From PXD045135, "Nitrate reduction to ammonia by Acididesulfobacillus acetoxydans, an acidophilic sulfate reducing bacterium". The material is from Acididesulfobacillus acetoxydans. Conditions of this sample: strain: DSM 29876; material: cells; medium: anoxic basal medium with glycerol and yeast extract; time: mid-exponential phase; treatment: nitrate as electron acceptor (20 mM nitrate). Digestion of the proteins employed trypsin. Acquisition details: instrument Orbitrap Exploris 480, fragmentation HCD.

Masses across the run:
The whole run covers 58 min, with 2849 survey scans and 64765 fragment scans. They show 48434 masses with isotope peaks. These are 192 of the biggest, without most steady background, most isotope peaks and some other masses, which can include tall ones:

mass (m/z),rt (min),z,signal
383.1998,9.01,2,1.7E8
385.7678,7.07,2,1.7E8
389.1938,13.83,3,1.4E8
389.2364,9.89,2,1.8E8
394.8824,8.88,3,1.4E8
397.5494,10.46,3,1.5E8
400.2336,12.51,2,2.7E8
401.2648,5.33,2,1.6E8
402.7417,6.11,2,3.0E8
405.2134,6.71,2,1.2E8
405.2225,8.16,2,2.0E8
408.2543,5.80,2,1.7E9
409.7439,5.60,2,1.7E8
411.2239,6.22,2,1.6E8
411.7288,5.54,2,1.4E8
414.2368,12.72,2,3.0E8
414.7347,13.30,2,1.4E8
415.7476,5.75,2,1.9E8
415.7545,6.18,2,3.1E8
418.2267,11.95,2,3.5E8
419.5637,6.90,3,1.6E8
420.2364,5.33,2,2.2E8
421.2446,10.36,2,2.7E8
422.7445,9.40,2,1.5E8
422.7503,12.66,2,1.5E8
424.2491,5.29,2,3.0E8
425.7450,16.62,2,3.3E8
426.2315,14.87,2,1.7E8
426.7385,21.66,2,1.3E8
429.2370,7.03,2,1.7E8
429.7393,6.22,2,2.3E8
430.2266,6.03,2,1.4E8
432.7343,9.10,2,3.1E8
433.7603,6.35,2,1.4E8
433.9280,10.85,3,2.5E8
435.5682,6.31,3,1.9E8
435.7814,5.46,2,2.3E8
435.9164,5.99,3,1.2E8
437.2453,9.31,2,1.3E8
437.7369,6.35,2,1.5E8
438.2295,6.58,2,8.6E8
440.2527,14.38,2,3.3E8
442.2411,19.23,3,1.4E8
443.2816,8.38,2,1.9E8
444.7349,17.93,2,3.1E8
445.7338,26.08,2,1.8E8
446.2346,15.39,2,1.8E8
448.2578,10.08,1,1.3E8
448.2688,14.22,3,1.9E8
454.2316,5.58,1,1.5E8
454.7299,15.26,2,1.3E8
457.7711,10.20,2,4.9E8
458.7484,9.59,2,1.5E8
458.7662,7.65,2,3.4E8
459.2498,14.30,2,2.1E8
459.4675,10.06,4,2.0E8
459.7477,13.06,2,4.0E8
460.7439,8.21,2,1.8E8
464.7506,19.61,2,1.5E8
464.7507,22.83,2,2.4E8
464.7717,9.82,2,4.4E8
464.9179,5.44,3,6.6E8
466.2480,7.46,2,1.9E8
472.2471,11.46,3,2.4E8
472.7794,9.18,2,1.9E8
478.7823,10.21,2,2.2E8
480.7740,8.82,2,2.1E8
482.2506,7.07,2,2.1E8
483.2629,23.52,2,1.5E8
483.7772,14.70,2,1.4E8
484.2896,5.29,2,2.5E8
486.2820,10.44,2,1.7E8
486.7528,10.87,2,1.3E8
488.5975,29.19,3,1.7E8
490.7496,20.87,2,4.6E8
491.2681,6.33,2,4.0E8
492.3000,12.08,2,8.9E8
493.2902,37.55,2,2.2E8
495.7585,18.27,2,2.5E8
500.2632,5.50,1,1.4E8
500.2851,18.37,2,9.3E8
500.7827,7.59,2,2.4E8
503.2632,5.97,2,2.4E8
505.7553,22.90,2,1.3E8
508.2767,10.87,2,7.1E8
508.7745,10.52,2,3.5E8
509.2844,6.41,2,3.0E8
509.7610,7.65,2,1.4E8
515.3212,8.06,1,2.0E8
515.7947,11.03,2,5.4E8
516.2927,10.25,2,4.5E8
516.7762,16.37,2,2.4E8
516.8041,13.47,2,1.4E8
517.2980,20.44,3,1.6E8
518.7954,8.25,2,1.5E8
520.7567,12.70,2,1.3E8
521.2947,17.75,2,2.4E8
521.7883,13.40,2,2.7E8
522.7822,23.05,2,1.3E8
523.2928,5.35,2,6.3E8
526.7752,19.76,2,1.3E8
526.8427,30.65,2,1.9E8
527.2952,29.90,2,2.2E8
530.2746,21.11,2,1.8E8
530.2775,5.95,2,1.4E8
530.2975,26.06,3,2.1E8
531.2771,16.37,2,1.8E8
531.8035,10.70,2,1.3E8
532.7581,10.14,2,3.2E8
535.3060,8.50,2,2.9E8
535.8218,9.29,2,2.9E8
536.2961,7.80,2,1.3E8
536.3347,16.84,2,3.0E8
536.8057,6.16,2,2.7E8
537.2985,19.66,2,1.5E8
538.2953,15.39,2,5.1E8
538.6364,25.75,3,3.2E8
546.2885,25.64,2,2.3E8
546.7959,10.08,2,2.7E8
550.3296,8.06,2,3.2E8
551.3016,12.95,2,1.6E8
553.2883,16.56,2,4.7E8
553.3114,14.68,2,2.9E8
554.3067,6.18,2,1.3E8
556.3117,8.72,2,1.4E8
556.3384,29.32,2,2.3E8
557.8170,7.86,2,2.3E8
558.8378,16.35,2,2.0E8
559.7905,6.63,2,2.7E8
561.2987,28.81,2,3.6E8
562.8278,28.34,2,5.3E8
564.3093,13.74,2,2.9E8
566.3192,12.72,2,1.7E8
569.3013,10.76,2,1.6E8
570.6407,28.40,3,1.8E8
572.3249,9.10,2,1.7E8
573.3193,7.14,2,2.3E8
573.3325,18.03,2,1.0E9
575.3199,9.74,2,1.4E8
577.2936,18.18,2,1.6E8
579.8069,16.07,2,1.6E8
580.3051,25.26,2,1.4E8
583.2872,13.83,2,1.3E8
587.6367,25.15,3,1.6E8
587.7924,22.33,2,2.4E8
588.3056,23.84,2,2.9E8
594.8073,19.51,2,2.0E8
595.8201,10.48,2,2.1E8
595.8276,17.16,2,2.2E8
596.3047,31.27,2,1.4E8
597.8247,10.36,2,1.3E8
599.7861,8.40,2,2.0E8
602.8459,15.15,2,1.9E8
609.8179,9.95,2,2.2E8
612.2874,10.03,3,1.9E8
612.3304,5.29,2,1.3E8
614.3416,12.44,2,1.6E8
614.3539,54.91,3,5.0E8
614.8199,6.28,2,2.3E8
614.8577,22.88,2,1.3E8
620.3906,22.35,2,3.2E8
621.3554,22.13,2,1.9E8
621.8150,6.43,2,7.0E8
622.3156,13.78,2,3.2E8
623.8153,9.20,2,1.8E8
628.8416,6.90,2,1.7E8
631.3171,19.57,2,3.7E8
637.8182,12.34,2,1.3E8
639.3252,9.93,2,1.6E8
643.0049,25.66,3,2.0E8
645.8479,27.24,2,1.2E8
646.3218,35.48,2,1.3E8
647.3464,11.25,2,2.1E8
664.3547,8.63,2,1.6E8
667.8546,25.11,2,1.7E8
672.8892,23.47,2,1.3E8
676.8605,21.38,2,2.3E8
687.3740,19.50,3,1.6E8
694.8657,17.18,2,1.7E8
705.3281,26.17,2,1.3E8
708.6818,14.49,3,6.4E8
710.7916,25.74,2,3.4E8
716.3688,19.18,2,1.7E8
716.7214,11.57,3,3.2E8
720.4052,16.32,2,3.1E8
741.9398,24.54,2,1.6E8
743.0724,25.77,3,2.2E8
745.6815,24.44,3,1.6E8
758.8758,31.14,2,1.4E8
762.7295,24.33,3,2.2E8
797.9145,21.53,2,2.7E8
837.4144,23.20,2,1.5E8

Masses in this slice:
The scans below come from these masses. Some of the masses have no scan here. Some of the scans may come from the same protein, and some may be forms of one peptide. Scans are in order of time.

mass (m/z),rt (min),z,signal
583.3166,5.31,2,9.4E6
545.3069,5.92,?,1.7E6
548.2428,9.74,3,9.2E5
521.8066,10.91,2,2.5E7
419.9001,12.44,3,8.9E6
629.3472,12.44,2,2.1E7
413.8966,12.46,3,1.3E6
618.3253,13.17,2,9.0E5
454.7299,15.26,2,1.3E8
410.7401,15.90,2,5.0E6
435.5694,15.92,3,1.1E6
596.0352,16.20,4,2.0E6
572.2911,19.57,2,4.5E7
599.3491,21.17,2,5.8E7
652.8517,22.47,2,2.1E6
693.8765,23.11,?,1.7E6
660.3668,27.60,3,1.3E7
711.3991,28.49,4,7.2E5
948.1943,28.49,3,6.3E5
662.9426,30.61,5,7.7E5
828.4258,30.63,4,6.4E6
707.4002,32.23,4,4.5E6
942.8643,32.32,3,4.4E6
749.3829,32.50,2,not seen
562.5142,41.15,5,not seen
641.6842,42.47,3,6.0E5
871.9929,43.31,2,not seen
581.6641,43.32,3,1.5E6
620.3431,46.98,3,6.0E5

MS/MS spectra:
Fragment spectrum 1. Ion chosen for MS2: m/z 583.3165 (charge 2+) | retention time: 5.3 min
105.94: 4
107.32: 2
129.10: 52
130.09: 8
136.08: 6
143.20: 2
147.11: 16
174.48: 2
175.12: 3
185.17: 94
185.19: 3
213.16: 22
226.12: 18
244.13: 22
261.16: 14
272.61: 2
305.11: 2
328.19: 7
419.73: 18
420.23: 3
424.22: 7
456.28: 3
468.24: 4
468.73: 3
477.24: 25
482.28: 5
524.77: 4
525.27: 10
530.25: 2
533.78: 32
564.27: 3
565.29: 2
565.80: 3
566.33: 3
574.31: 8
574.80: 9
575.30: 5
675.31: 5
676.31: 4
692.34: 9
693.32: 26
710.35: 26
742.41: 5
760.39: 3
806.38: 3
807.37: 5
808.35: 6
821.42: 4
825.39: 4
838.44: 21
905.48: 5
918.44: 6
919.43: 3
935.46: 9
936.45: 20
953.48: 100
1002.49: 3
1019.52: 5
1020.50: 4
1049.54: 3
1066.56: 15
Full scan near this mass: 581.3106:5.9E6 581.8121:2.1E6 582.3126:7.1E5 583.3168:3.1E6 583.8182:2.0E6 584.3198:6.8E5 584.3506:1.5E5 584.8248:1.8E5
Leading candidate: VIDKQGTYNK
P(correct): 0.99
Next best: nothing close
Protein: 2Fe-2S ferredoxin-type iron-sulfur binding domain protein (DEACI_1302, A0A8S0WPD4)
Annotation:
129.10: y(1)-H2O
130.09: y(1)-NH3
136.08: imm(Y)
147.11: y(1)
185.17: a(2)
213.16: b(2)
244.13: y(2)-NH3
261.16: y(2)
328.19: b(3)
419.73: y(7)^2
424.22: y(3)
456.28: b(4)
468.24: y(8)-H2O^2
468.73: y(8)-NH3^2
477.24: y(8)^2
524.77: y(9)-H2O^2
525.27: y(4)
533.78: y(9)^2
566.33: b(5)-H2O
574.31: p-H2O^2
574.80: p-NH3^2
692.34: y(6)-H2O
693.32: y(6)-NH3
710.35: y(6)
742.41: b(7)
821.42: y(7)-NH3
838.44: y(7)
905.48: b(8)
935.46: y(8)-H2O
936.45: y(8)-NH3
953.48: y(8)
1002.49: b(9)-NH3
1019.52: b(9)
1049.54: y(9)-NH3
1066.56: y(9)

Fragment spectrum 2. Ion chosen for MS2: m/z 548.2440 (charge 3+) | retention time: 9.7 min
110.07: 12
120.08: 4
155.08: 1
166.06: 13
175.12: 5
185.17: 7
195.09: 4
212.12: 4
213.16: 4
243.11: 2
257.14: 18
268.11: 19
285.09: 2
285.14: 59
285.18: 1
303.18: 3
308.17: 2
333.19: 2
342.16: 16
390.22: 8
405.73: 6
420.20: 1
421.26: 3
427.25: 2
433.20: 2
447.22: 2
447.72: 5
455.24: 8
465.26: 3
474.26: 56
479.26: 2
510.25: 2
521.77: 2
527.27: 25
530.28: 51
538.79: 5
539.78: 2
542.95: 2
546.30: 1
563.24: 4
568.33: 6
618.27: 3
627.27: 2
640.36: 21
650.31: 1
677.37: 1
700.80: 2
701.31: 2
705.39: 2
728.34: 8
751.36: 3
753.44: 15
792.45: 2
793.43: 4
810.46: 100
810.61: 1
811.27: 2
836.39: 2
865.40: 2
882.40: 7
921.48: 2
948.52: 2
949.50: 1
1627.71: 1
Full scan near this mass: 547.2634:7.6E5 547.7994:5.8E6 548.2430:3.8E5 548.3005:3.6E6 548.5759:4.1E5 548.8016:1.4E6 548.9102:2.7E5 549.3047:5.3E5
Leading candidate: AGNFQMEHP(ox)SHSER
P(correct): 0.30
Next best: AGNFQMEHPSH(ox)SER (confidence 0.30); AGNFQM(ox)EHPSHSER (confidence 0.25)
These differ only in where the modification sits.
Protein: 2Fe-2S ferredoxin-type iron-sulfur binding domain protein (DEACI_1302, A0A8S0WPD4)
Annotation for the first candidate:
110.07: imm(H)
120.08: imm(F)
175.12: y(1)
243.11: b(3)
433.20: y(7)^2
510.25: y(4)-H2O
563.24: y(9)^2
618.27: y(10)-H2O^2
627.27: y(10)^2
700.80: y(11)^2
728.34: y(6)
865.40: y(7)
Probable second peptide in the scan: FHGLLHSGAR, charge 2, m/z 547.80; its peaks: b(2) 285.14, y(3) 303.18, b(3) 342.16, b(4) 455.24, y(5) 527.27, b(5) 568.33, y(6) 640.36, b(6) 705.39, y(7) 753.44, y(8) 810.46

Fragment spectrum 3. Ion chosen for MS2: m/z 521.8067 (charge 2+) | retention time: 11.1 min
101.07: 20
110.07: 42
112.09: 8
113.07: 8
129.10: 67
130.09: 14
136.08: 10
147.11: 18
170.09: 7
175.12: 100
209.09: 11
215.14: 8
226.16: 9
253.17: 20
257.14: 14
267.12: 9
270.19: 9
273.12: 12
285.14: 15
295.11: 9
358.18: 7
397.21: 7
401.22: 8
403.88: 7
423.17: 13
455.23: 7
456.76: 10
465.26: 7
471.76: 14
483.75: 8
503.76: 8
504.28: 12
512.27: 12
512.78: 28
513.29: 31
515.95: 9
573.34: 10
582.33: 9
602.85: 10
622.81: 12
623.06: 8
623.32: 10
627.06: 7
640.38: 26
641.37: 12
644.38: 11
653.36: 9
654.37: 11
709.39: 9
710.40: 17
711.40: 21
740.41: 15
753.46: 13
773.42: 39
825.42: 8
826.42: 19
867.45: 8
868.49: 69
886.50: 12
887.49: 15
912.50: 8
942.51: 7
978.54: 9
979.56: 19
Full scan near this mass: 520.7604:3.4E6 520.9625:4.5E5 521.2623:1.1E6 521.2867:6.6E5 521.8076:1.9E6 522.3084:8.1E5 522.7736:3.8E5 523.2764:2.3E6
Leading candidate: LREAGIIDR
P(correct): 0.99
Next best: nothing close
Protein: 2Fe-2S ferredoxin-type iron-sulfur binding domain protein (DEACI_1302, A0A8S0WPD4)
Annotation:
112.09: imm(R-NH3)
175.12: y(1)
253.17: b(2)-NH3
270.19: b(2)
273.12: y(2)-NH3
456.76: y(8)-NH3^2
465.26: y(8)^2
513.29: p-NH3^2
573.34: y(5)
640.38: b(6)
644.38: y(6)
753.46: b(7)
773.42: y(7)
868.49: b(8)
912.50: y(8)-NH3

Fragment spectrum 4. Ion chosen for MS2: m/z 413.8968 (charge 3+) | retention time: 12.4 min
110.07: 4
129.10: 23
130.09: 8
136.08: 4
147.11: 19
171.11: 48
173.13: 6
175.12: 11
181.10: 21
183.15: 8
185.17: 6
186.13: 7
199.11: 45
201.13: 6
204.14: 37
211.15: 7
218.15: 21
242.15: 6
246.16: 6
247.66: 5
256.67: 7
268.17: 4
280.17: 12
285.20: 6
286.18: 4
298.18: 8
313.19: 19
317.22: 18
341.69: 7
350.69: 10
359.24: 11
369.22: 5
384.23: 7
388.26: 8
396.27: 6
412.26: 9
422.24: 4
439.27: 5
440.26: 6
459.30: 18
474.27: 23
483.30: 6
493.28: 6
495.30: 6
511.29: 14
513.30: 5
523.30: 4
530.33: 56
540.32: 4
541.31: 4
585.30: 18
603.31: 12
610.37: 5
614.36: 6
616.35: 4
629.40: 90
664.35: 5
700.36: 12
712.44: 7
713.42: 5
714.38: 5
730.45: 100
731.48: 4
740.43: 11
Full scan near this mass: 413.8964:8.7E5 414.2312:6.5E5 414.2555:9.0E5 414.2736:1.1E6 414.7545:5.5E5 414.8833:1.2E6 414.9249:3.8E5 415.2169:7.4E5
Leading candidate: GTGKLT(-h2o)PEDIAR
P(correct): 0.25
Next best: GT(-h2o)GKLTPEDIAR (confidence 0.10)
These differ only in where the modification sits.
Protein: 2Fe-2S ferredoxin-type iron-sulfur binding domain protein (DEACI_1302, A0A8S0WPD4), if the peptide is right
Annotation for the first candidate:
175.12: y(1)
246.16: y(2)
341.69: y(6)-H2O^2
350.69: y(6)^2
359.24: y(3)
439.27: b(5)-H2O
440.26: b(5)-NH3
474.27: y(4)
523.30: b(6)-NH3
540.32: b(6)
541.31: y(10)^2
585.30: y(5)-H2O
603.31: y(5)
700.36: y(6)

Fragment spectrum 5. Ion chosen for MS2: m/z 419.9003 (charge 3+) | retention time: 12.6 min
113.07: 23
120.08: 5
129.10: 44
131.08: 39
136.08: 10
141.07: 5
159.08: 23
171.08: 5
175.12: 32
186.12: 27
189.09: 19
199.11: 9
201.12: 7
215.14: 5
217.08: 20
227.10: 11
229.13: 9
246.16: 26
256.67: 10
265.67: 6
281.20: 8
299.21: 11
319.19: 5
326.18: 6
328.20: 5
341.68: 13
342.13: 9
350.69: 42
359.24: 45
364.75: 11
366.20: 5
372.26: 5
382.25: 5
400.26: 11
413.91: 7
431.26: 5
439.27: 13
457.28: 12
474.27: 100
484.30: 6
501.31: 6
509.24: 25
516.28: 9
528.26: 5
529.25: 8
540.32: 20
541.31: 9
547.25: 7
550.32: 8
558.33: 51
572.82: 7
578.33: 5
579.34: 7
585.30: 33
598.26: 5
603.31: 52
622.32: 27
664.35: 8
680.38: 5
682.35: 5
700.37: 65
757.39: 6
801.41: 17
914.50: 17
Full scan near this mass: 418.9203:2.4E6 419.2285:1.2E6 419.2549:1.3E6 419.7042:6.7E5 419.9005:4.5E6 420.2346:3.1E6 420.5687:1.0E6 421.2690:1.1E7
Leading candidate: GTGKLTPEDIAR
P(correct): 0.99
Next best: nothing close
Protein: 2Fe-2S ferredoxin-type iron-sulfur binding domain protein (DEACI_1302, A0A8S0WPD4)
Annotation:
131.08: a(2)
141.07: b(2)-H2O
159.08: b(2)
175.12: y(1)
186.12: GK internal
199.11: TP internal
227.10: PE internal
229.13: y(2)-NH3
246.16: y(2)
299.21: GKL internal
319.19: b(7)-H2O^2
326.18: b(4)-H2O
328.20: b(7)^2
341.68: y(6)-H2O^2
342.13: PED internal
350.69: y(6)^2
359.24: y(3)
400.26: TGKL internal
439.27: b(5)-H2O
457.28: b(5)
474.27: y(4)
540.32: b(6)-H2O
541.31: y(10)-H2O^2
550.32: y(10)^2
558.33: b(6)
585.30: y(5)-H2O
603.31: y(5)
682.35: y(6)-H2O
700.37: y(6)
801.41: y(7)
914.50: y(8)

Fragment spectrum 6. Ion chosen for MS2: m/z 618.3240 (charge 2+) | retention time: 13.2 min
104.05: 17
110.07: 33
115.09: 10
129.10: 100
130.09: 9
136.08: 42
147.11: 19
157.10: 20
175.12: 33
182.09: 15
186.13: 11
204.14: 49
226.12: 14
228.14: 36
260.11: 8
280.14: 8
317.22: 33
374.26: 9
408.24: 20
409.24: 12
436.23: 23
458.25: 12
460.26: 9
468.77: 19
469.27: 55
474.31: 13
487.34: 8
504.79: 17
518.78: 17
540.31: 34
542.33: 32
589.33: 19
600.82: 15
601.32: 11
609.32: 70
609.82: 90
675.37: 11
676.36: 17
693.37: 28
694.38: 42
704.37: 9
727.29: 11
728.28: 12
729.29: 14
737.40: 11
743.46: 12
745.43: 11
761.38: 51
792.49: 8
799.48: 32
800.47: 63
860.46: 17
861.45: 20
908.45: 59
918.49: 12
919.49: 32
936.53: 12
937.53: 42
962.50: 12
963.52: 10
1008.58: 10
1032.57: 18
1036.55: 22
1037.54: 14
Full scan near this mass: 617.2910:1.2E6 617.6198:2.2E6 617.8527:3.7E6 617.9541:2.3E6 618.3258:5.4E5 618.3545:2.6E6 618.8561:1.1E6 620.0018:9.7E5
Leading candidate: QAKFGDDVISR
P(correct): 0.99
Next best: nothing close
Protein: 2Fe-2S ferredoxin-type iron-sulfur binding domain protein (DEACI_1302, A0A8S0WPD4)
Annotation:
175.12: y(1)
182.09: b(2)-H2O
458.25: b(4)-NH3
474.31: y(4)
518.78: y(9)^2
589.33: y(5)
609.32: p-H2O^2
609.82: p-NH3^2
704.37: y(6)
761.38: y(7)
908.45: y(8)
1036.55: y(9)
Probable second peptide in the scan: GVAAHGSLPQLGK, charge 2, m/z 617.85; its peaks: y(1) 147.11, b(2) 157.10, y(2) 204.14, b(3) 228.14, y(3) 317.22, b(5) 436.23, y(5) 542.33, b(8) 693.37, y(8) 799.48, b(10) 918.49, y(9) 936.53

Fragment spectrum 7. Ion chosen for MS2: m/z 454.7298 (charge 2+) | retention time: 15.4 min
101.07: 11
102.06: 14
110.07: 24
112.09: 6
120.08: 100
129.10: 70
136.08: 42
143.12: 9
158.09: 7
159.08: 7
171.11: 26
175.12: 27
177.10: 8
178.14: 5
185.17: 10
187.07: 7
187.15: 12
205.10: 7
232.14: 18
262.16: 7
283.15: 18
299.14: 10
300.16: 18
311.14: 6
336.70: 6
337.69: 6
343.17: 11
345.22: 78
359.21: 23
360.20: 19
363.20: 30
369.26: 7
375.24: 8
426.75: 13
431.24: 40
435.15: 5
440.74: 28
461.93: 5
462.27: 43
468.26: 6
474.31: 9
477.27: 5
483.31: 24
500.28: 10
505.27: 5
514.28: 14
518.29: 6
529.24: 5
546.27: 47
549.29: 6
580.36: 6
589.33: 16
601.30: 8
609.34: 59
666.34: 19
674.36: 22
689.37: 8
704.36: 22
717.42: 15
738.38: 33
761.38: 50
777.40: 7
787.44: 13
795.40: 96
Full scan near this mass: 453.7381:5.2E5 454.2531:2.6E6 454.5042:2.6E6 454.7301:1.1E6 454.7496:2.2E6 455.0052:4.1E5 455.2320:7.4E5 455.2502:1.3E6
Against scan 6, this peptide measures about 327.19 Da lighter. Shared peaks include scan 6's y(1), y(4), y(5), y(6) and y(7).
Leading candidate: FGDDVISR
P(correct): 0.99
Next best: nothing close
Protein: 2Fe-2S ferredoxin-type iron-sulfur binding domain protein (DEACI_1302, A0A8S0WPD4)
Annotation:
112.09: imm(R-NH3)
120.08: imm(F)
158.09: y(1)-NH3
175.12: y(1)
177.10: a(2)
205.10: b(2)
262.16: y(2)
375.24: y(3)
435.15: b(4)
474.31: y(4)
589.33: y(5)
704.36: y(6)
761.38: y(7)
Probable second peptide in the scan: LVRNPHYFLKDAQGR, charge 4, m/z 454.25; its peaks: y(2) 232.14, y(3) 360.20, b(3) 369.26, y(4) 431.24, b(4) 483.31, y(5) 546.27, b(5) 580.36, y(6) 674.36, b(6) 717.42, y(7) 787.44

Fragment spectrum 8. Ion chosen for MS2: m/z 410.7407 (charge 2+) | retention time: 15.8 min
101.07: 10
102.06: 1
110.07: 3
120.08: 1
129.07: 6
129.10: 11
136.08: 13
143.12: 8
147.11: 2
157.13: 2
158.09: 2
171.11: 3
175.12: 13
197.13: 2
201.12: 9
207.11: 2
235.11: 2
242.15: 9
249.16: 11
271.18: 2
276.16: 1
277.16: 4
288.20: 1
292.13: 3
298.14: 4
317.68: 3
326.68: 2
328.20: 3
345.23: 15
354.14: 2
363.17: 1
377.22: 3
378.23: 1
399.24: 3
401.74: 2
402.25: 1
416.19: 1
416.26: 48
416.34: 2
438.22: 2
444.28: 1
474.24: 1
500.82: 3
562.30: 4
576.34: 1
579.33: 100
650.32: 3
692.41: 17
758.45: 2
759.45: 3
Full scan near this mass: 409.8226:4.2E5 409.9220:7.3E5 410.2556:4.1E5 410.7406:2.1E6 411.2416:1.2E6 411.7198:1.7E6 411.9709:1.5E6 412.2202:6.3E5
Leading candidate: GAIYAGIR
P(correct): 0.99
Next best: nothing close
Protein: 2Fe-2S ferredoxin-type iron-sulfur binding domain protein (DEACI_1302, A0A8S0WPD4)
Annotation:
101.07: a(2)
129.07: b(2)
136.08: imm(Y)
143.12: GI-CO internal
158.09: y(1)-NH3
171.11: GI internal
175.12: y(1)
207.11: YA-CO internal
235.11: YA internal
242.15: b(3)
249.16: IY-CO internal
271.18: y(2)-NH3
277.16: IY internal
288.20: y(2)
292.13: YAG internal
328.20: y(3)-NH3
345.23: y(3)
399.24: y(4)-NH3
401.74: p-H2O^2
416.26: y(4)
562.30: y(5)-NH3
579.33: y(5)
692.41: y(6)

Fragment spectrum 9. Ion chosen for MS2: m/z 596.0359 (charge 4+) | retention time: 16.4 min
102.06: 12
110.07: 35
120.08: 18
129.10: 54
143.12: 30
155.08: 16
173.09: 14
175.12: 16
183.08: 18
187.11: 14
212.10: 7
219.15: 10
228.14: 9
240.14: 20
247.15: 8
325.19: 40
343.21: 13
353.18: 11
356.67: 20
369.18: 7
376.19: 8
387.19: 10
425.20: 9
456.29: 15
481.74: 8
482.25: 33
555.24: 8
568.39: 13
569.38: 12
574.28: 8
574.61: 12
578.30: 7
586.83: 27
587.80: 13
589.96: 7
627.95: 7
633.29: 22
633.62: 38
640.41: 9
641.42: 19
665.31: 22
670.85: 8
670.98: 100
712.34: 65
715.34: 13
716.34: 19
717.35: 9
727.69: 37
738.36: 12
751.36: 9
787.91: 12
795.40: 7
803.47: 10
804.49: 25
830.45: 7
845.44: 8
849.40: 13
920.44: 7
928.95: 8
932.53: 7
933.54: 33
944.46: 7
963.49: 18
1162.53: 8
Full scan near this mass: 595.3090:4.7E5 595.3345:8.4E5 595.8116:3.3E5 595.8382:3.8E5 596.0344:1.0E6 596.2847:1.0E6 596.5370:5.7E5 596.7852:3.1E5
Leading candidate: EAGIIDRAGNFQMEHPSHSER
P(correct): 0.90
Next best: nothing close
Protein: 2Fe-2S ferredoxin-type iron-sulfur binding domain protein (DEACI_1302, A0A8S0WPD4)
Annotation:
102.06: a(1)
110.07: imm(H)
120.08: imm(F)
173.09: a(2)
175.12: y(1)
183.08: b(2)-H2O
353.18: b(4)-H2O
356.67: y(6)^2
425.20: y(7)^2
555.24: y(9)^2
633.29: y(16)^3
633.62: y(16)^3 isotope
670.98: y(17)^3
712.34: y(6)
727.69: y(19)^3
751.36: y(20)^3
849.40: y(7)
Probable second peptide in the scan: EKEYALLPAR, charge 2, m/z 595.34; its peaks: y(3) 343.21, b(3) 387.19, y(4) 456.29, y(5) 569.38, y(6) 640.41, y(8) 932.53

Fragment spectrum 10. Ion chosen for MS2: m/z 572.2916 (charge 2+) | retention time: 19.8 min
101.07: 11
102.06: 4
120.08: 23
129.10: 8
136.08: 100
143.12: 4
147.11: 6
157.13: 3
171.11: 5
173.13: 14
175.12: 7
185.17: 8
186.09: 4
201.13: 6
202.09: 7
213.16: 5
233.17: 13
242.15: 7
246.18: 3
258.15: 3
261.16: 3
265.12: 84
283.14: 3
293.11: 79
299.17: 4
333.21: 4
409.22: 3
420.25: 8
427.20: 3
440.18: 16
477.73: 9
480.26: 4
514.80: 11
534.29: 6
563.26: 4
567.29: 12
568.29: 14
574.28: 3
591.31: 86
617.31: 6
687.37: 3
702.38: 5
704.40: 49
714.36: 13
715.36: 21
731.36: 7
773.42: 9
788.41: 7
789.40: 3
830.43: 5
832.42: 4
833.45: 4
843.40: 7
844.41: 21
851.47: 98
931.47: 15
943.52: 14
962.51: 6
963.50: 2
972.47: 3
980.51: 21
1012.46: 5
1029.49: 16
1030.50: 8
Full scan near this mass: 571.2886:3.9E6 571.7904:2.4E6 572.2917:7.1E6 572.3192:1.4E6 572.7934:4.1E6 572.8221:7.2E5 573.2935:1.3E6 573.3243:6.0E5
Leading candidate: YEFIGNSSVK
P(correct): 0.99
Next best: nothing close
Protein: 2Fe-2S ferredoxin-type iron-sulfur binding domain protein (DEACI_1302, A0A8S0WPD4)
Annotation:
102.06: imm(E)
120.08: imm(F)
129.10: y(1)-H2O
136.08: imm(Y)
143.12: IG-CO internal
147.11: y(1)
171.11: IG internal
233.17: FI-CO internal
246.18: y(2)
261.16: FI internal
265.12: a(2)
293.11: b(2)
333.21: y(3)
420.25: y(4)
440.18: b(3)
534.29: y(5)
574.28: y(6)-NH3
591.31: y(6)
687.37: y(7)-NH3
704.40: y(7)
851.47: y(8)
980.51: y(9)
Probable second peptide in the scan: TVGLAESPLTR, charge 2, m/z 572.32; its peaks: y(1) 175.12, b(2) 201.13, b(3) 258.15, y(6) 702.38, y(7) 773.42, y(9) 943.52

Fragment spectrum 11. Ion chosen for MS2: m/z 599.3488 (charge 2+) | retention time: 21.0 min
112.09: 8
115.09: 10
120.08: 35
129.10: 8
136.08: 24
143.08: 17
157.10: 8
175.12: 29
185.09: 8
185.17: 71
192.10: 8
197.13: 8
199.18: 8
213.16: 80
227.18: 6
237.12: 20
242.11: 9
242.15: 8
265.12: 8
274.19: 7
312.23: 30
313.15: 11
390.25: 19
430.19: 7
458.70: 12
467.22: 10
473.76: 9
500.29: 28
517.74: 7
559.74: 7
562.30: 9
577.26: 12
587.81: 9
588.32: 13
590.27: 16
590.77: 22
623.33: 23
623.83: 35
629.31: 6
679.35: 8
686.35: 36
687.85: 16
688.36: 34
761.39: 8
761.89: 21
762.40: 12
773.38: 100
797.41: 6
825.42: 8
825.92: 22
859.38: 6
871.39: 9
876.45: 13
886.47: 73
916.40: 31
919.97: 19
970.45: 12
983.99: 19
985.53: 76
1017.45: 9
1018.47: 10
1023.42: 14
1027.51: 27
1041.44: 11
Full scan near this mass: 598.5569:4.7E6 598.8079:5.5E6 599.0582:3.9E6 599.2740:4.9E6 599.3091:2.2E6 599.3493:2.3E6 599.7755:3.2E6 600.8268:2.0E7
Leading candidate: VIVLSGEPEVR
P(correct): 0.99
Next best: nothing close
Protein: 2Fe-2S ferredoxin-type iron-sulfur binding domain protein (DEACI_1302, A0A8S0WPD4)
Annotation:
112.09: imm(R-NH3)
175.12: y(1)
185.17: a(2)
213.16: b(2)
274.19: y(2)
312.23: b(3)
500.29: y(4)
686.35: y(6)
773.38: y(7)
886.47: y(8)
985.53: y(9)

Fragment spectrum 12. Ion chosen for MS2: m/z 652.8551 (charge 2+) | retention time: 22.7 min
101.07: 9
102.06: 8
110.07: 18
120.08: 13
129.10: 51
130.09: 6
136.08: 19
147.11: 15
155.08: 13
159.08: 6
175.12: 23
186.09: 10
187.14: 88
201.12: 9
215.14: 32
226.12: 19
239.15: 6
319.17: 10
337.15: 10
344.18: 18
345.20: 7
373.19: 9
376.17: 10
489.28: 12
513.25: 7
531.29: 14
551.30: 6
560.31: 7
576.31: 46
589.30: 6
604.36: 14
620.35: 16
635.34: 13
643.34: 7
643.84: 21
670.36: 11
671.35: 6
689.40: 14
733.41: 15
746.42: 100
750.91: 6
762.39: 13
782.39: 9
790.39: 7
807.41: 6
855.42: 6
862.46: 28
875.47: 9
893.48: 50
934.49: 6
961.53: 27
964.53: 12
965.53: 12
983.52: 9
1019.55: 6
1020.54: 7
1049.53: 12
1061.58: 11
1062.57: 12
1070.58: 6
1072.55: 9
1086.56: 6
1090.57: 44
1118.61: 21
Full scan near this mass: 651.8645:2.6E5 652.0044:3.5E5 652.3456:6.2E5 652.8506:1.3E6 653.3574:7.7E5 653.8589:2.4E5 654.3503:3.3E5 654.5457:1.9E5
Leading candidate: TIEVEEGTSLVK
P(correct): 0.99
Next best: nothing close
Protein: 2Fe-2S ferredoxin-type iron-sulfur binding domain protein (DEACI_1302, A0A8S0WPD4)
Annotation:
102.06: imm(E)
129.10: y(1)-H2O
130.09: y(1)-NH3
147.11: y(1)
187.14: a(2)
215.14: b(2)
344.18: b(3)
733.41: y(7)
862.46: y(8)
961.53: y(9)
1072.55: y(10)-H2O
1090.57: y(10)
Probable second peptide in the scan: GQGPAFGISAVSGR, charge 2, m/z 652.35; its peaks: y(1) 175.12, b(2) 186.09, y(3) 319.17, y(5) 489.28, y(6) 576.31, y(7) 689.40, y(8) 746.42, y(9) 893.48, y(10) 964.53, y(11) 1061.58

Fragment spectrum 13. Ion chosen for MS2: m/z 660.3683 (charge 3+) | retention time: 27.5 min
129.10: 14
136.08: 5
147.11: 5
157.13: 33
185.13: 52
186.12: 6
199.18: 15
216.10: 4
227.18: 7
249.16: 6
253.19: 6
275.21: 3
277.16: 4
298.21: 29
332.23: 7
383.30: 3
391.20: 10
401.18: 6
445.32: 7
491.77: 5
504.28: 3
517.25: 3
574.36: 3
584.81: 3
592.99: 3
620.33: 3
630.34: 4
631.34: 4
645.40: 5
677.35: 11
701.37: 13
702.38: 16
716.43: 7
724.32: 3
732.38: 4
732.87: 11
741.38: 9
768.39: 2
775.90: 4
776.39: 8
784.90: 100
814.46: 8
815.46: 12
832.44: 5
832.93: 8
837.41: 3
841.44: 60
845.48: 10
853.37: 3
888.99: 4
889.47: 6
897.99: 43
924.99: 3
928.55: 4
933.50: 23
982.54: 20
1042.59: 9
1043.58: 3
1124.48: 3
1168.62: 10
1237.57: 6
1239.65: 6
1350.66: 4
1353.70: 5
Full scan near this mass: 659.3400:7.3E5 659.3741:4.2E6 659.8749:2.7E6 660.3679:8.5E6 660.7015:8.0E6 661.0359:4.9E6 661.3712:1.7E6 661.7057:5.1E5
Leading candidate: LALLSQNAWHEAAELGKK
P(correct): 0.99
Next best: nothing close
Protein: 2Fe-2S ferredoxin-type iron-sulfur binding domain protein (DEACI_1302, A0A8S0WPD4)
Annotation:
129.10: y(1)-H2O
147.11: y(1)
157.13: a(2)
185.13: b(2)
186.12: GK internal
199.18: LL-CO internal
216.10: SQ internal
227.18: LL internal
275.21: y(2)
298.21: b(3)
332.23: y(3)
401.18: SQNA internal
445.32: y(4)
491.77: y(9)^2
574.36: y(5)
584.81: y(10)^2
620.33: y(11)^2
645.40: y(6)
677.35: y(12)^2
716.43: y(7)
732.38: y(13)-H2O^2
732.87: y(13)-NH3^2
741.38: y(13)^2
775.90: y(14)-H2O^2
776.39: y(14)-NH3^2
784.90: y(14)^2
832.44: y(15)-H2O^2
832.93: y(15)-NH3^2
841.44: y(15)^2
845.48: y(8)
888.99: y(16)-H2O^2
889.47: y(16)-NH3^2
897.99: y(16)^2
924.99: y(17)-NH3^2
933.50: y(17)^2
982.54: y(9)
1168.62: y(10)
1239.65: y(11)
1353.70: y(12)
Probable second peptide in the scan: IYNLIALNGGNR, charge 2, m/z 659.37; its peaks: b(2) 277.16, b(3) 391.20, b(4) 504.28, y(5) 517.25, y(6) 630.34, y(7) 701.37, y(8) 814.46

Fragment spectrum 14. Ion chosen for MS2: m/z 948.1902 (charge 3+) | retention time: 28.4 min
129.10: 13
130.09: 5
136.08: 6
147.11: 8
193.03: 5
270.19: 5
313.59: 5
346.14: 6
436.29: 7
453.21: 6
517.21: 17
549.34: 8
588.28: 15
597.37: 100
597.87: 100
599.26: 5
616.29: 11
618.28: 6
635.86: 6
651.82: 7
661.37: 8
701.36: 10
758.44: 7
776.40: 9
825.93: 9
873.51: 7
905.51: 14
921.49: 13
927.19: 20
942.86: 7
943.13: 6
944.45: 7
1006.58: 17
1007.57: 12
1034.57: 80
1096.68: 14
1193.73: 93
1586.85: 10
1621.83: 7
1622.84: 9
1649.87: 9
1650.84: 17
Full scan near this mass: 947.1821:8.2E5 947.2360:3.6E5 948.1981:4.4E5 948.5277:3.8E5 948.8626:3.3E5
Leading candidate: YVRLEPYIPTM(ox)NGVPPLKAQEIGLK
P(correct): 0.90
Next best: nothing close
Protein: 2Fe-2S ferredoxin-type iron-sulfur binding domain protein (DEACI_1302, A0A8S0WPD4)
Annotation:
129.10: y(1)-H2O
130.09: y(1)-NH3
136.08: imm(Y)
147.11: y(1)
270.19: RL internal
346.14: PTM(ox) internal
517.21: PTM(ox)NG internal
597.37: y(11)^2
597.87: y(11)^2 isotope
661.37: b(5)
758.44: y(7)
921.49: b(7)
1006.58: a(8)
1034.57: b(8)
1096.68: y(10)
1193.73: y(11)
1649.87: b(14)

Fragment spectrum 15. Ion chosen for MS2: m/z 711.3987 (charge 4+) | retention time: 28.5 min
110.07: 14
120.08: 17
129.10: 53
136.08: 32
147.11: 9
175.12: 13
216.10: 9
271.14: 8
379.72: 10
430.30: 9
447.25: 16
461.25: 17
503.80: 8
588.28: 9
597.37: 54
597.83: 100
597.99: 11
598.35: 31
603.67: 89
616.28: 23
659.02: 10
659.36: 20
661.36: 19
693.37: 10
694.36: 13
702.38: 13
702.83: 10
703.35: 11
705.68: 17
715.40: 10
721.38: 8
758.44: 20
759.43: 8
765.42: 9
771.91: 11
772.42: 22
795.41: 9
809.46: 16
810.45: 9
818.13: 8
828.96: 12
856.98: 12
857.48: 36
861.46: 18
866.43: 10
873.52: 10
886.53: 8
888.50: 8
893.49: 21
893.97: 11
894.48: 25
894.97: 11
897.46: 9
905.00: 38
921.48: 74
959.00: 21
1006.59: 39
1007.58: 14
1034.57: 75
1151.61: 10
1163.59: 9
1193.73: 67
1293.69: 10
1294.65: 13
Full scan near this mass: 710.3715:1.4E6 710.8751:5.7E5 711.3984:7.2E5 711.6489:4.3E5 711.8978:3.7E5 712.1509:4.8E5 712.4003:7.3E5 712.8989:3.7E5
The same neutral mass as scan 14, in a different charge state and at about the same time. Recurring here: that scan's b(5), b(7), b(8), y(1), y(7), y(11) and y(11)^2.
Leading candidate: YVRLEPYIPTM(ox)NGVPPLKAQEIGLK
P(correct): 0.90
Next best: nothing close
Protein: 2Fe-2S ferredoxin-type iron-sulfur binding domain protein (DEACI_1302, A0A8S0WPD4)
Annotation:
129.10: y(1)-H2O
136.08: imm(Y)
147.11: y(1)
271.14: NGV internal
379.72: b(6)^2
430.30: y(4)
461.25: b(7)^2
597.37: y(11)^2
603.67: y(17)^3
616.28: PTM(ox)NGV internal
661.36: b(5)
758.44: y(7)
886.53: y(8)
893.49: a(7)
905.00: y(17)^2
921.48: b(7)
1034.57: b(8)
1193.73: y(11)

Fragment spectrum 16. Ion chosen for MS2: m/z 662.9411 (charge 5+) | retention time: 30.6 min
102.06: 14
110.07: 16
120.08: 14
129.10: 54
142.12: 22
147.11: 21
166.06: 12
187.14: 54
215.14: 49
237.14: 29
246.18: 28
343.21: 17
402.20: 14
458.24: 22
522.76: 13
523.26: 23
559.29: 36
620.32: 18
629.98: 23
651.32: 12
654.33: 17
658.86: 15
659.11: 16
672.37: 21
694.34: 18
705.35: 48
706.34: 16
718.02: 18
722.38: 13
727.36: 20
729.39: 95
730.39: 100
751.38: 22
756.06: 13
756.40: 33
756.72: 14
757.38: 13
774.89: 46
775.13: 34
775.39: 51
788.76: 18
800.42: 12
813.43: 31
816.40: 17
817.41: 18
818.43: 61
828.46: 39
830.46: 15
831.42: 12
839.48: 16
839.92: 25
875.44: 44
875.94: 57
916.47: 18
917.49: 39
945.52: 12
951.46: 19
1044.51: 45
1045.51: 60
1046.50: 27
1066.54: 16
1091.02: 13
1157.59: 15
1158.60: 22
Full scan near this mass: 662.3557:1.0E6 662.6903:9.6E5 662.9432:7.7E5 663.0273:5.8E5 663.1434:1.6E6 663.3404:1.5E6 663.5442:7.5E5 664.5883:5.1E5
Leading candidate: LTPDDKEFVLAWAHQAGGDKDVVITENDVK
P(correct): 0.90
Next best: nothing close
Protein: 2Fe-2S ferredoxin-type iron-sulfur binding domain protein (DEACI_1302, A0A8S0WPD4)
Annotation:
102.06: imm(E)
110.07: imm(H)
120.08: imm(F)
129.10: y(1)-H2O
147.11: y(1)
187.14: a(2)
215.14: b(2)
246.18: y(2)
523.26: b(9)^2
705.35: y(6)
727.36: b(20)^3
756.06: y(21)^3
800.42: y(7)-H2O
818.43: y(7)
917.49: y(8)
1045.51: b(9)
1066.54: y(29)^3
1158.60: b(10)

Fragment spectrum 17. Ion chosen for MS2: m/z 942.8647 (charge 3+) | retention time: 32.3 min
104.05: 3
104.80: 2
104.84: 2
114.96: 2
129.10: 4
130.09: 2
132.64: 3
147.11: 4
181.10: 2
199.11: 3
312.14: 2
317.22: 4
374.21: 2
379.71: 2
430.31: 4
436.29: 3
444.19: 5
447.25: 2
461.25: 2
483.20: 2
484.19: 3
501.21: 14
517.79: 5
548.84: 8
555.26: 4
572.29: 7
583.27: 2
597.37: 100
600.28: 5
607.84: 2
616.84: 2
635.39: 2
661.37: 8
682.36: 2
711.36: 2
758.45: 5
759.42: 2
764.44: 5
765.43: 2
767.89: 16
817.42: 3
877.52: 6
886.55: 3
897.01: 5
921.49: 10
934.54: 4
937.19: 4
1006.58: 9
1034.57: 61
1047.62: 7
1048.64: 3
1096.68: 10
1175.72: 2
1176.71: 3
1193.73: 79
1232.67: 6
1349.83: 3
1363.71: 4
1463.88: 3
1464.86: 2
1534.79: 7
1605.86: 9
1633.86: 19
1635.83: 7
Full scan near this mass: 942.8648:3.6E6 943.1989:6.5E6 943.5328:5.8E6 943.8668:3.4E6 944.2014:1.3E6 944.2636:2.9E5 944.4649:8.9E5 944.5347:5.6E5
Relative to scan 14, this peptide measures about 15.98 Da lighter. Recurring here: that scan's b(5), b(7), b(8), y(1), y(7), y(10), y(11) and y(11)^2. Moved by the same mass: that scan's b(14) to 1633.86.
Leading candidate: YVRLEPYIPTMNGVPPLKAQEIGLK
P(correct): 0.99
Next best: nothing close
Protein: 2Fe-2S ferredoxin-type iron-sulfur binding domain protein (DEACI_1302, A0A8S0WPD4)
Annotation:
104.05: imm(M)
129.10: y(1)-H2O
130.09: y(1)-NH3
147.11: y(1)
181.10: PT-H2O internal
199.11: PT internal
317.22: y(3)
374.21: PYI internal
379.71: b(6)^2
430.31: y(4)
436.29: PPLK internal
444.19: PTMN internal
461.25: b(7)^2
501.21: PTMNG internal
517.79: b(8)^2
548.84: y(10)^2
597.37: y(11)^2
600.28: PTMNGV internal
607.84: b(10)-H2O^2
616.84: b(10)^2
635.39: PPLKAQ internal
661.37: b(5)
682.36: b(11)^2
758.45: y(7)
767.89: b(13)^2
817.42: b(14)^2
886.55: y(8)
897.01: y(17)^2
921.49: b(7)
937.19: p-NH3^3
1006.58: a(8)
1034.57: b(8)
1096.68: y(10)
1175.72: y(11)-H2O
1176.71: y(11)-NH3
1193.73: y(11)
1232.67: b(10)
1349.83: y(13)
1363.71: b(11)
1463.88: y(14)
1534.79: b(13)
1605.86: a(14)
1633.86: b(14)

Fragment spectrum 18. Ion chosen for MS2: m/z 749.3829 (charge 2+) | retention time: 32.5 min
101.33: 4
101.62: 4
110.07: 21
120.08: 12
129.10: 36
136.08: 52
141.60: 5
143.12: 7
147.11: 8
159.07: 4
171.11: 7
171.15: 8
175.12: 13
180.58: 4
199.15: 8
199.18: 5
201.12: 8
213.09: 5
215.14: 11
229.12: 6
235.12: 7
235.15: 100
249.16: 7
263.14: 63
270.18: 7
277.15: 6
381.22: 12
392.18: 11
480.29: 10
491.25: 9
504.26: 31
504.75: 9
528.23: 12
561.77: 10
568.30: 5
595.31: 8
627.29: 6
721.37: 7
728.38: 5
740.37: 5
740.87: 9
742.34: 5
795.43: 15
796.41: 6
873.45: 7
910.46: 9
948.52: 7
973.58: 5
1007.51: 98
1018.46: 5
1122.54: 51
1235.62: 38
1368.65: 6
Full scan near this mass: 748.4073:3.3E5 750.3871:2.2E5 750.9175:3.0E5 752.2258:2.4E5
Leading candidate: VYIDPDSLDVSFK
P(correct): 0.99
Next best: nothing close
Protein: 2Fe-2S ferredoxin-type iron-sulfur binding domain protein (DEACI_1302, A0A8S0WPD4)
Annotation:
120.08: imm(F)
129.10: y(1)-H2O
136.08: imm(Y)
147.11: y(1)
201.12: SL internal
213.09: DP internal
229.12: ID internal
235.15: a(2)
263.14: b(2)
277.15: y(2)-NH3
381.22: y(3)
392.18: YID internal
480.29: y(4)
491.25: b(4)
504.26: y(9)^2
528.23: PDSLD internal
561.77: y(10)^2
595.31: y(5)
740.37: p-H2O^2
740.87: p-NH3^2
795.43: y(7)
910.46: y(8)
1007.51: y(9)
1122.54: y(10)
1235.62: y(11)

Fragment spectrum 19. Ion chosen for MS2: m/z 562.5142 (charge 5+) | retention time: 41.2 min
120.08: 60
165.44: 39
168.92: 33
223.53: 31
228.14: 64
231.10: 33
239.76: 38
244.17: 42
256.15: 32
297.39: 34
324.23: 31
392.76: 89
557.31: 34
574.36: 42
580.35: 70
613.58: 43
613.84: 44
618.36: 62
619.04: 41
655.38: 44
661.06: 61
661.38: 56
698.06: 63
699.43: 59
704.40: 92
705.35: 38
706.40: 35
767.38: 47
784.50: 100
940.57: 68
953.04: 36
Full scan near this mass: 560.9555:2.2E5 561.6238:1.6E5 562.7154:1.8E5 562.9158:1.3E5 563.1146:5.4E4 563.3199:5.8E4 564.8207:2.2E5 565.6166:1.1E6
Leading candidate: GGLLQETEQDLLDKFSLHPLATKVR
P(correct): 0.60
Next best: nothing close
Protein: 2Fe-2S ferredoxin-type iron-sulfur binding domain protein (DEACI_1302, A0A8S0WPD4), if the peptide is right
Annotation:
120.08: imm(F)
228.14: b(3)
392.76: y(7)^2
574.36: y(5)
618.36: y(16)^3
661.06: y(17)^3
784.50: y(7)

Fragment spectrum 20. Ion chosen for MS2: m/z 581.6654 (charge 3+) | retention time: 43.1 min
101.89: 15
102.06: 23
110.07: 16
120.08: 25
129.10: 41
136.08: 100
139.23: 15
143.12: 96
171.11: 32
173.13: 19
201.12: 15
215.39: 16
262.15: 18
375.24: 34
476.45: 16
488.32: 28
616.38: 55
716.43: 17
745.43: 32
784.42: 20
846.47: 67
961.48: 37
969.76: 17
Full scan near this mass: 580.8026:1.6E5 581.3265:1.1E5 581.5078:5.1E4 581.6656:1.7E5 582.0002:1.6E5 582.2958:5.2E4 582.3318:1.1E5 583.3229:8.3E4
Leading candidate: AVIDTINGLTEQILSR
P(correct): 0.99
Next best: nothing close
Protein: 2Fe-2S ferredoxin-type iron-sulfur binding domain protein (DEACI_1302, A0A8S0WPD4)
Annotation:
102.06: imm(E)
143.12: a(2)
171.11: b(2)
173.13: LS-CO internal
201.12: LS internal
262.15: y(2)
375.24: y(3)
488.32: y(4)
616.38: y(5)
745.43: y(6)
784.42: b(8)
846.47: y(7)

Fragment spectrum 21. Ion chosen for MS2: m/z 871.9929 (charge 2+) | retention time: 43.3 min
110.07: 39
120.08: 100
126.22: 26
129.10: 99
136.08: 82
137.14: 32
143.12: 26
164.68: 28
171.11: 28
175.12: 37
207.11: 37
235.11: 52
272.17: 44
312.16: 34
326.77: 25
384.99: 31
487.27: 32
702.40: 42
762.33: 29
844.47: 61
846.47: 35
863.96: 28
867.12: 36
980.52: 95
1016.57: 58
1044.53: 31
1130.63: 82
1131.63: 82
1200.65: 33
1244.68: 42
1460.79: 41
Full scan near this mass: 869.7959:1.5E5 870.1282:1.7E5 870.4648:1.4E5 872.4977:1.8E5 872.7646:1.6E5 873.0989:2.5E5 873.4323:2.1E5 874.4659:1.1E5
Leading candidate: AVIDTINGLTEQILSR
P(correct): 0.90
Next best: nothing close
Protein: 2Fe-2S ferredoxin-type iron-sulfur binding domain protein (DEACI_1302, A0A8S0WPD4)
Annotation:
143.12: a(2)
171.11: b(2)
175.12: y(1)
846.47: y(7)
1016.57: y(9)
1130.63: y(10)
1131.63: y(10) isotope

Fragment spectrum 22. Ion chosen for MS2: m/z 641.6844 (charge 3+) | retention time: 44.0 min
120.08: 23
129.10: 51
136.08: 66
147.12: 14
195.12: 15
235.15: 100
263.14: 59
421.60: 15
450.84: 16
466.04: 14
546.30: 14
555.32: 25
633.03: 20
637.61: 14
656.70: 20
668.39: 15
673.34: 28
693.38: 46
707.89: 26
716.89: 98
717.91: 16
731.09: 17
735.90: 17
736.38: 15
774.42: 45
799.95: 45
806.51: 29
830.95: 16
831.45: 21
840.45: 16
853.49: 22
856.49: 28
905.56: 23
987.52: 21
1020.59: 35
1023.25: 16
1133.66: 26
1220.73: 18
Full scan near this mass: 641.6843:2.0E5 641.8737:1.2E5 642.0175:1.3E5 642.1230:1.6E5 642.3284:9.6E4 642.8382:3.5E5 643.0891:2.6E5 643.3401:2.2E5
Compared with scan 18, this peptide measures about 425.28 Da heavier. The peaks in common include scan 18's b(2). Shifted by that mass, divided by the ion's charge: that scan's y(3) to 806.51 (y(7) here), y(4) to 905.56 (y(8) here), y(5) to 1020.59 (y(9) here), y(9)^2 to 716.89 (y(13)^2 here), y(10)^2 to 774.42 (y(14)^2 here).
Leading candidate: VYIDPDSLDVSFKVIGR
P(correct): 0.90
Next best: nothing close
Protein: 2Fe-2S ferredoxin-type iron-sulfur binding domain protein (DEACI_1302, A0A8S0WPD4)
Annotation:
120.08: imm(F)
136.08: imm(Y)
235.15: a(2)
263.14: b(2)
707.89: y(13)-H2O^2
716.89: y(13)^2
774.42: y(14)^2
806.51: y(7)
830.95: y(15)^2
831.45: y(15)^2 isotope
905.56: y(8)
1020.59: y(9)
1133.66: y(10)

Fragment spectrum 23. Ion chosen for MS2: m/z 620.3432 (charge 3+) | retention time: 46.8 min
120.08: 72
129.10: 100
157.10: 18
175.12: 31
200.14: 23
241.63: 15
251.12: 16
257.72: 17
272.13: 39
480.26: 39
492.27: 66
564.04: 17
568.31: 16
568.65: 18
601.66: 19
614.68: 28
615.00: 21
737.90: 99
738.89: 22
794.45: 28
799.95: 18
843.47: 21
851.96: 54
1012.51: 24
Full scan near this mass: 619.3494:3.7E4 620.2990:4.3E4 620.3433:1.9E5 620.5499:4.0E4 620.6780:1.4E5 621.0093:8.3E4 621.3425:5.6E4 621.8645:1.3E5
Leading candidate: GVDIPLSVLQTLPEALR plus a potassium ion in place of a proton (+37.956 Da), site not determined
P(correct): 0.40
Next best: nothing close
Protein: 2Fe-2S ferredoxin-type iron-sulfur binding domain protein (DEACI_1302, A0A8S0WPD4), if the peptide is right
Annotation:
129.10: a(2)
157.10: b(2)
175.12: y(1)
272.13: b(3)
737.90: y(13)^2
794.45: y(14)^2
851.96: y(15)^2

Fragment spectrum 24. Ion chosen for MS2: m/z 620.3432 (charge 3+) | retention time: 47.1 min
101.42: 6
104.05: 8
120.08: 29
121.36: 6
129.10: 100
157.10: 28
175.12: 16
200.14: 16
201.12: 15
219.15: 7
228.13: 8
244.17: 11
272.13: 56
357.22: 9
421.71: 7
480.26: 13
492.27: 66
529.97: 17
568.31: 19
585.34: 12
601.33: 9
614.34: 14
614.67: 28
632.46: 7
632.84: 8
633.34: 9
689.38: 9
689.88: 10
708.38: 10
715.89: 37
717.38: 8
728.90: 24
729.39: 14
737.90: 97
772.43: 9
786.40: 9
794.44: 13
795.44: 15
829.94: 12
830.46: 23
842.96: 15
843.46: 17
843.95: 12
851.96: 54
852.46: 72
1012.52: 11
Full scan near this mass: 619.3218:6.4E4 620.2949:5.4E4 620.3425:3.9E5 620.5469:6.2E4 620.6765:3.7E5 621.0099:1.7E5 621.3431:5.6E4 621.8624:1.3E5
Leading candidate: no reliable match

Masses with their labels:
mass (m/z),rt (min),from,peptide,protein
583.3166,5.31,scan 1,VIDKQGTYNK,2Fe-2S ferredoxin-type iron-sulfur binding domain protein (A0A8S0WPD4)
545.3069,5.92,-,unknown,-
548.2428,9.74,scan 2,AGNFQMEHP(ox)SHSER (site uncertain),2Fe-2S ferredoxin-type iron-sulfur binding domain protein (A0A8S0WPD4)
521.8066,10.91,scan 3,LREAGIIDR,2Fe-2S ferredoxin-type iron-sulfur binding domain protein (A0A8S0WPD4)
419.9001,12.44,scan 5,GTGKLTPEDIAR,2Fe-2S ferredoxin-type iron-sulfur binding domain protein (A0A8S0WPD4)
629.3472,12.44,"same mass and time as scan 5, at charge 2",GTGKLTPEDIAR,2Fe-2S ferredoxin-type iron-sulfur binding domain protein (A0A8S0WPD4)
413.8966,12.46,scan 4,GTGKLT(-h2o)PEDIAR (only a guess),"2Fe-2S ferredoxin-type iron-sulfur binding domain protein (A0A8S0WPD4), if the peptide is right"
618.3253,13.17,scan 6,QAKFGDDVISR,2Fe-2S ferredoxin-type iron-sulfur binding domain protein (A0A8S0WPD4)
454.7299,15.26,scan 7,FGDDVISR,2Fe-2S ferredoxin-type iron-sulfur binding domain protein (A0A8S0WPD4)
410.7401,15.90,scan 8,GAIYAGIR,2Fe-2S ferredoxin-type iron-sulfur binding domain protein (A0A8S0WPD4)
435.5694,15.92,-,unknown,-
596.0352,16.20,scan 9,EAGIIDRAGNFQMEHPSHSER,2Fe-2S ferredoxin-type iron-sulfur binding domain protein (A0A8S0WPD4)
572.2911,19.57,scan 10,YEFIGNSSVK,2Fe-2S ferredoxin-type iron-sulfur binding domain protein (A0A8S0WPD4)
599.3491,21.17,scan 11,VIVLSGEPEVR,2Fe-2S ferredoxin-type iron-sulfur binding domain protein (A0A8S0WPD4)
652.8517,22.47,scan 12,TIEVEEGTSLVK,2Fe-2S ferredoxin-type iron-sulfur binding domain protein (A0A8S0WPD4)
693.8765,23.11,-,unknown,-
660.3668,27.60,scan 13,LALLSQNAWHEAAELGKK,2Fe-2S ferredoxin-type iron-sulfur binding domain protein (A0A8S0WPD4)
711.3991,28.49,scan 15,YVRLEPYIPTM(ox)NGVPPLKAQEIGLK,2Fe-2S ferredoxin-type iron-sulfur binding domain protein (A0A8S0WPD4)
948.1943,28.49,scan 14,YVRLEPYIPTM(ox)NGVPPLKAQEIGLK,2Fe-2S ferredoxin-type iron-sulfur binding domain protein (A0A8S0WPD4)
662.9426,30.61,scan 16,LTPDDKEFVLAWAHQAGGDKDVVITENDVK,2Fe-2S ferredoxin-type iron-sulfur binding domain protein (A0A8S0WPD4)
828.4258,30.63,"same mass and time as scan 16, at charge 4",LTPDDKEFVLAWAHQAGGDKDVVITENDVK,2Fe-2S ferredoxin-type iron-sulfur binding domain protein (A0A8S0WPD4)
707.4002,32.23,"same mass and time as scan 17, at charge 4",YVRLEPYIPTMNGVPPLKAQEIGLK,2Fe-2S ferredoxin-type iron-sulfur binding domain protein (A0A8S0WPD4)
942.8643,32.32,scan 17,YVRLEPYIPTMNGVPPLKAQEIGLK,2Fe-2S ferredoxin-type iron-sulfur binding domain protein (A0A8S0WPD4)
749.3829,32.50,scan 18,VYIDPDSLDVSFK,2Fe-2S ferredoxin-type iron-sulfur binding domain protein (A0A8S0WPD4)
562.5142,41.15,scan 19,GGLLQETEQDLLDKFSLHPLATKVR (uncertain),"2Fe-2S ferredoxin-type iron-sulfur binding domain protein (A0A8S0WPD4), if the peptide is right"
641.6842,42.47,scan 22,VYIDPDSLDVSFKVIGR,2Fe-2S ferredoxin-type iron-sulfur binding domain protein (A0A8S0WPD4)
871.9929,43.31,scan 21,AVIDTINGLTEQILSR,2Fe-2S ferredoxin-type iron-sulfur binding domain protein (A0A8S0WPD4)
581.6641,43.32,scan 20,AVIDTINGLTEQILSR,2Fe-2S ferredoxin-type iron-sulfur binding domain protein (A0A8S0WPD4)
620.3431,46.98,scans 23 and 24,GVDIPLSVLQTLPEALR + a potassium ion in place of a proton (+37.956 Da) (site open) (only a guess),"2Fe-2S ferredoxin-type iron-sulfur binding domain protein (A0A8S0WPD4), if the peptide is right"

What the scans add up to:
- Scans 1, 2, 3, 5, 6, 7, 8, 9, 10, 11, 12, 13, 14, 15, 16, 17, 18, 20, 21 and 22: 17 peptides of 2Fe-2S ferredoxin-type iron-sulfur binding domain protein (DEACI_1302, A0A8S0WPD4). These scans cover residues 14-25, 49-71, 234-254, 271-286, 316-340, 426-442, 460-482, 485-514, 521-528, 573-582 and 586-603 of its 638 residues. Scans 4, 19 and 23 may belong here too.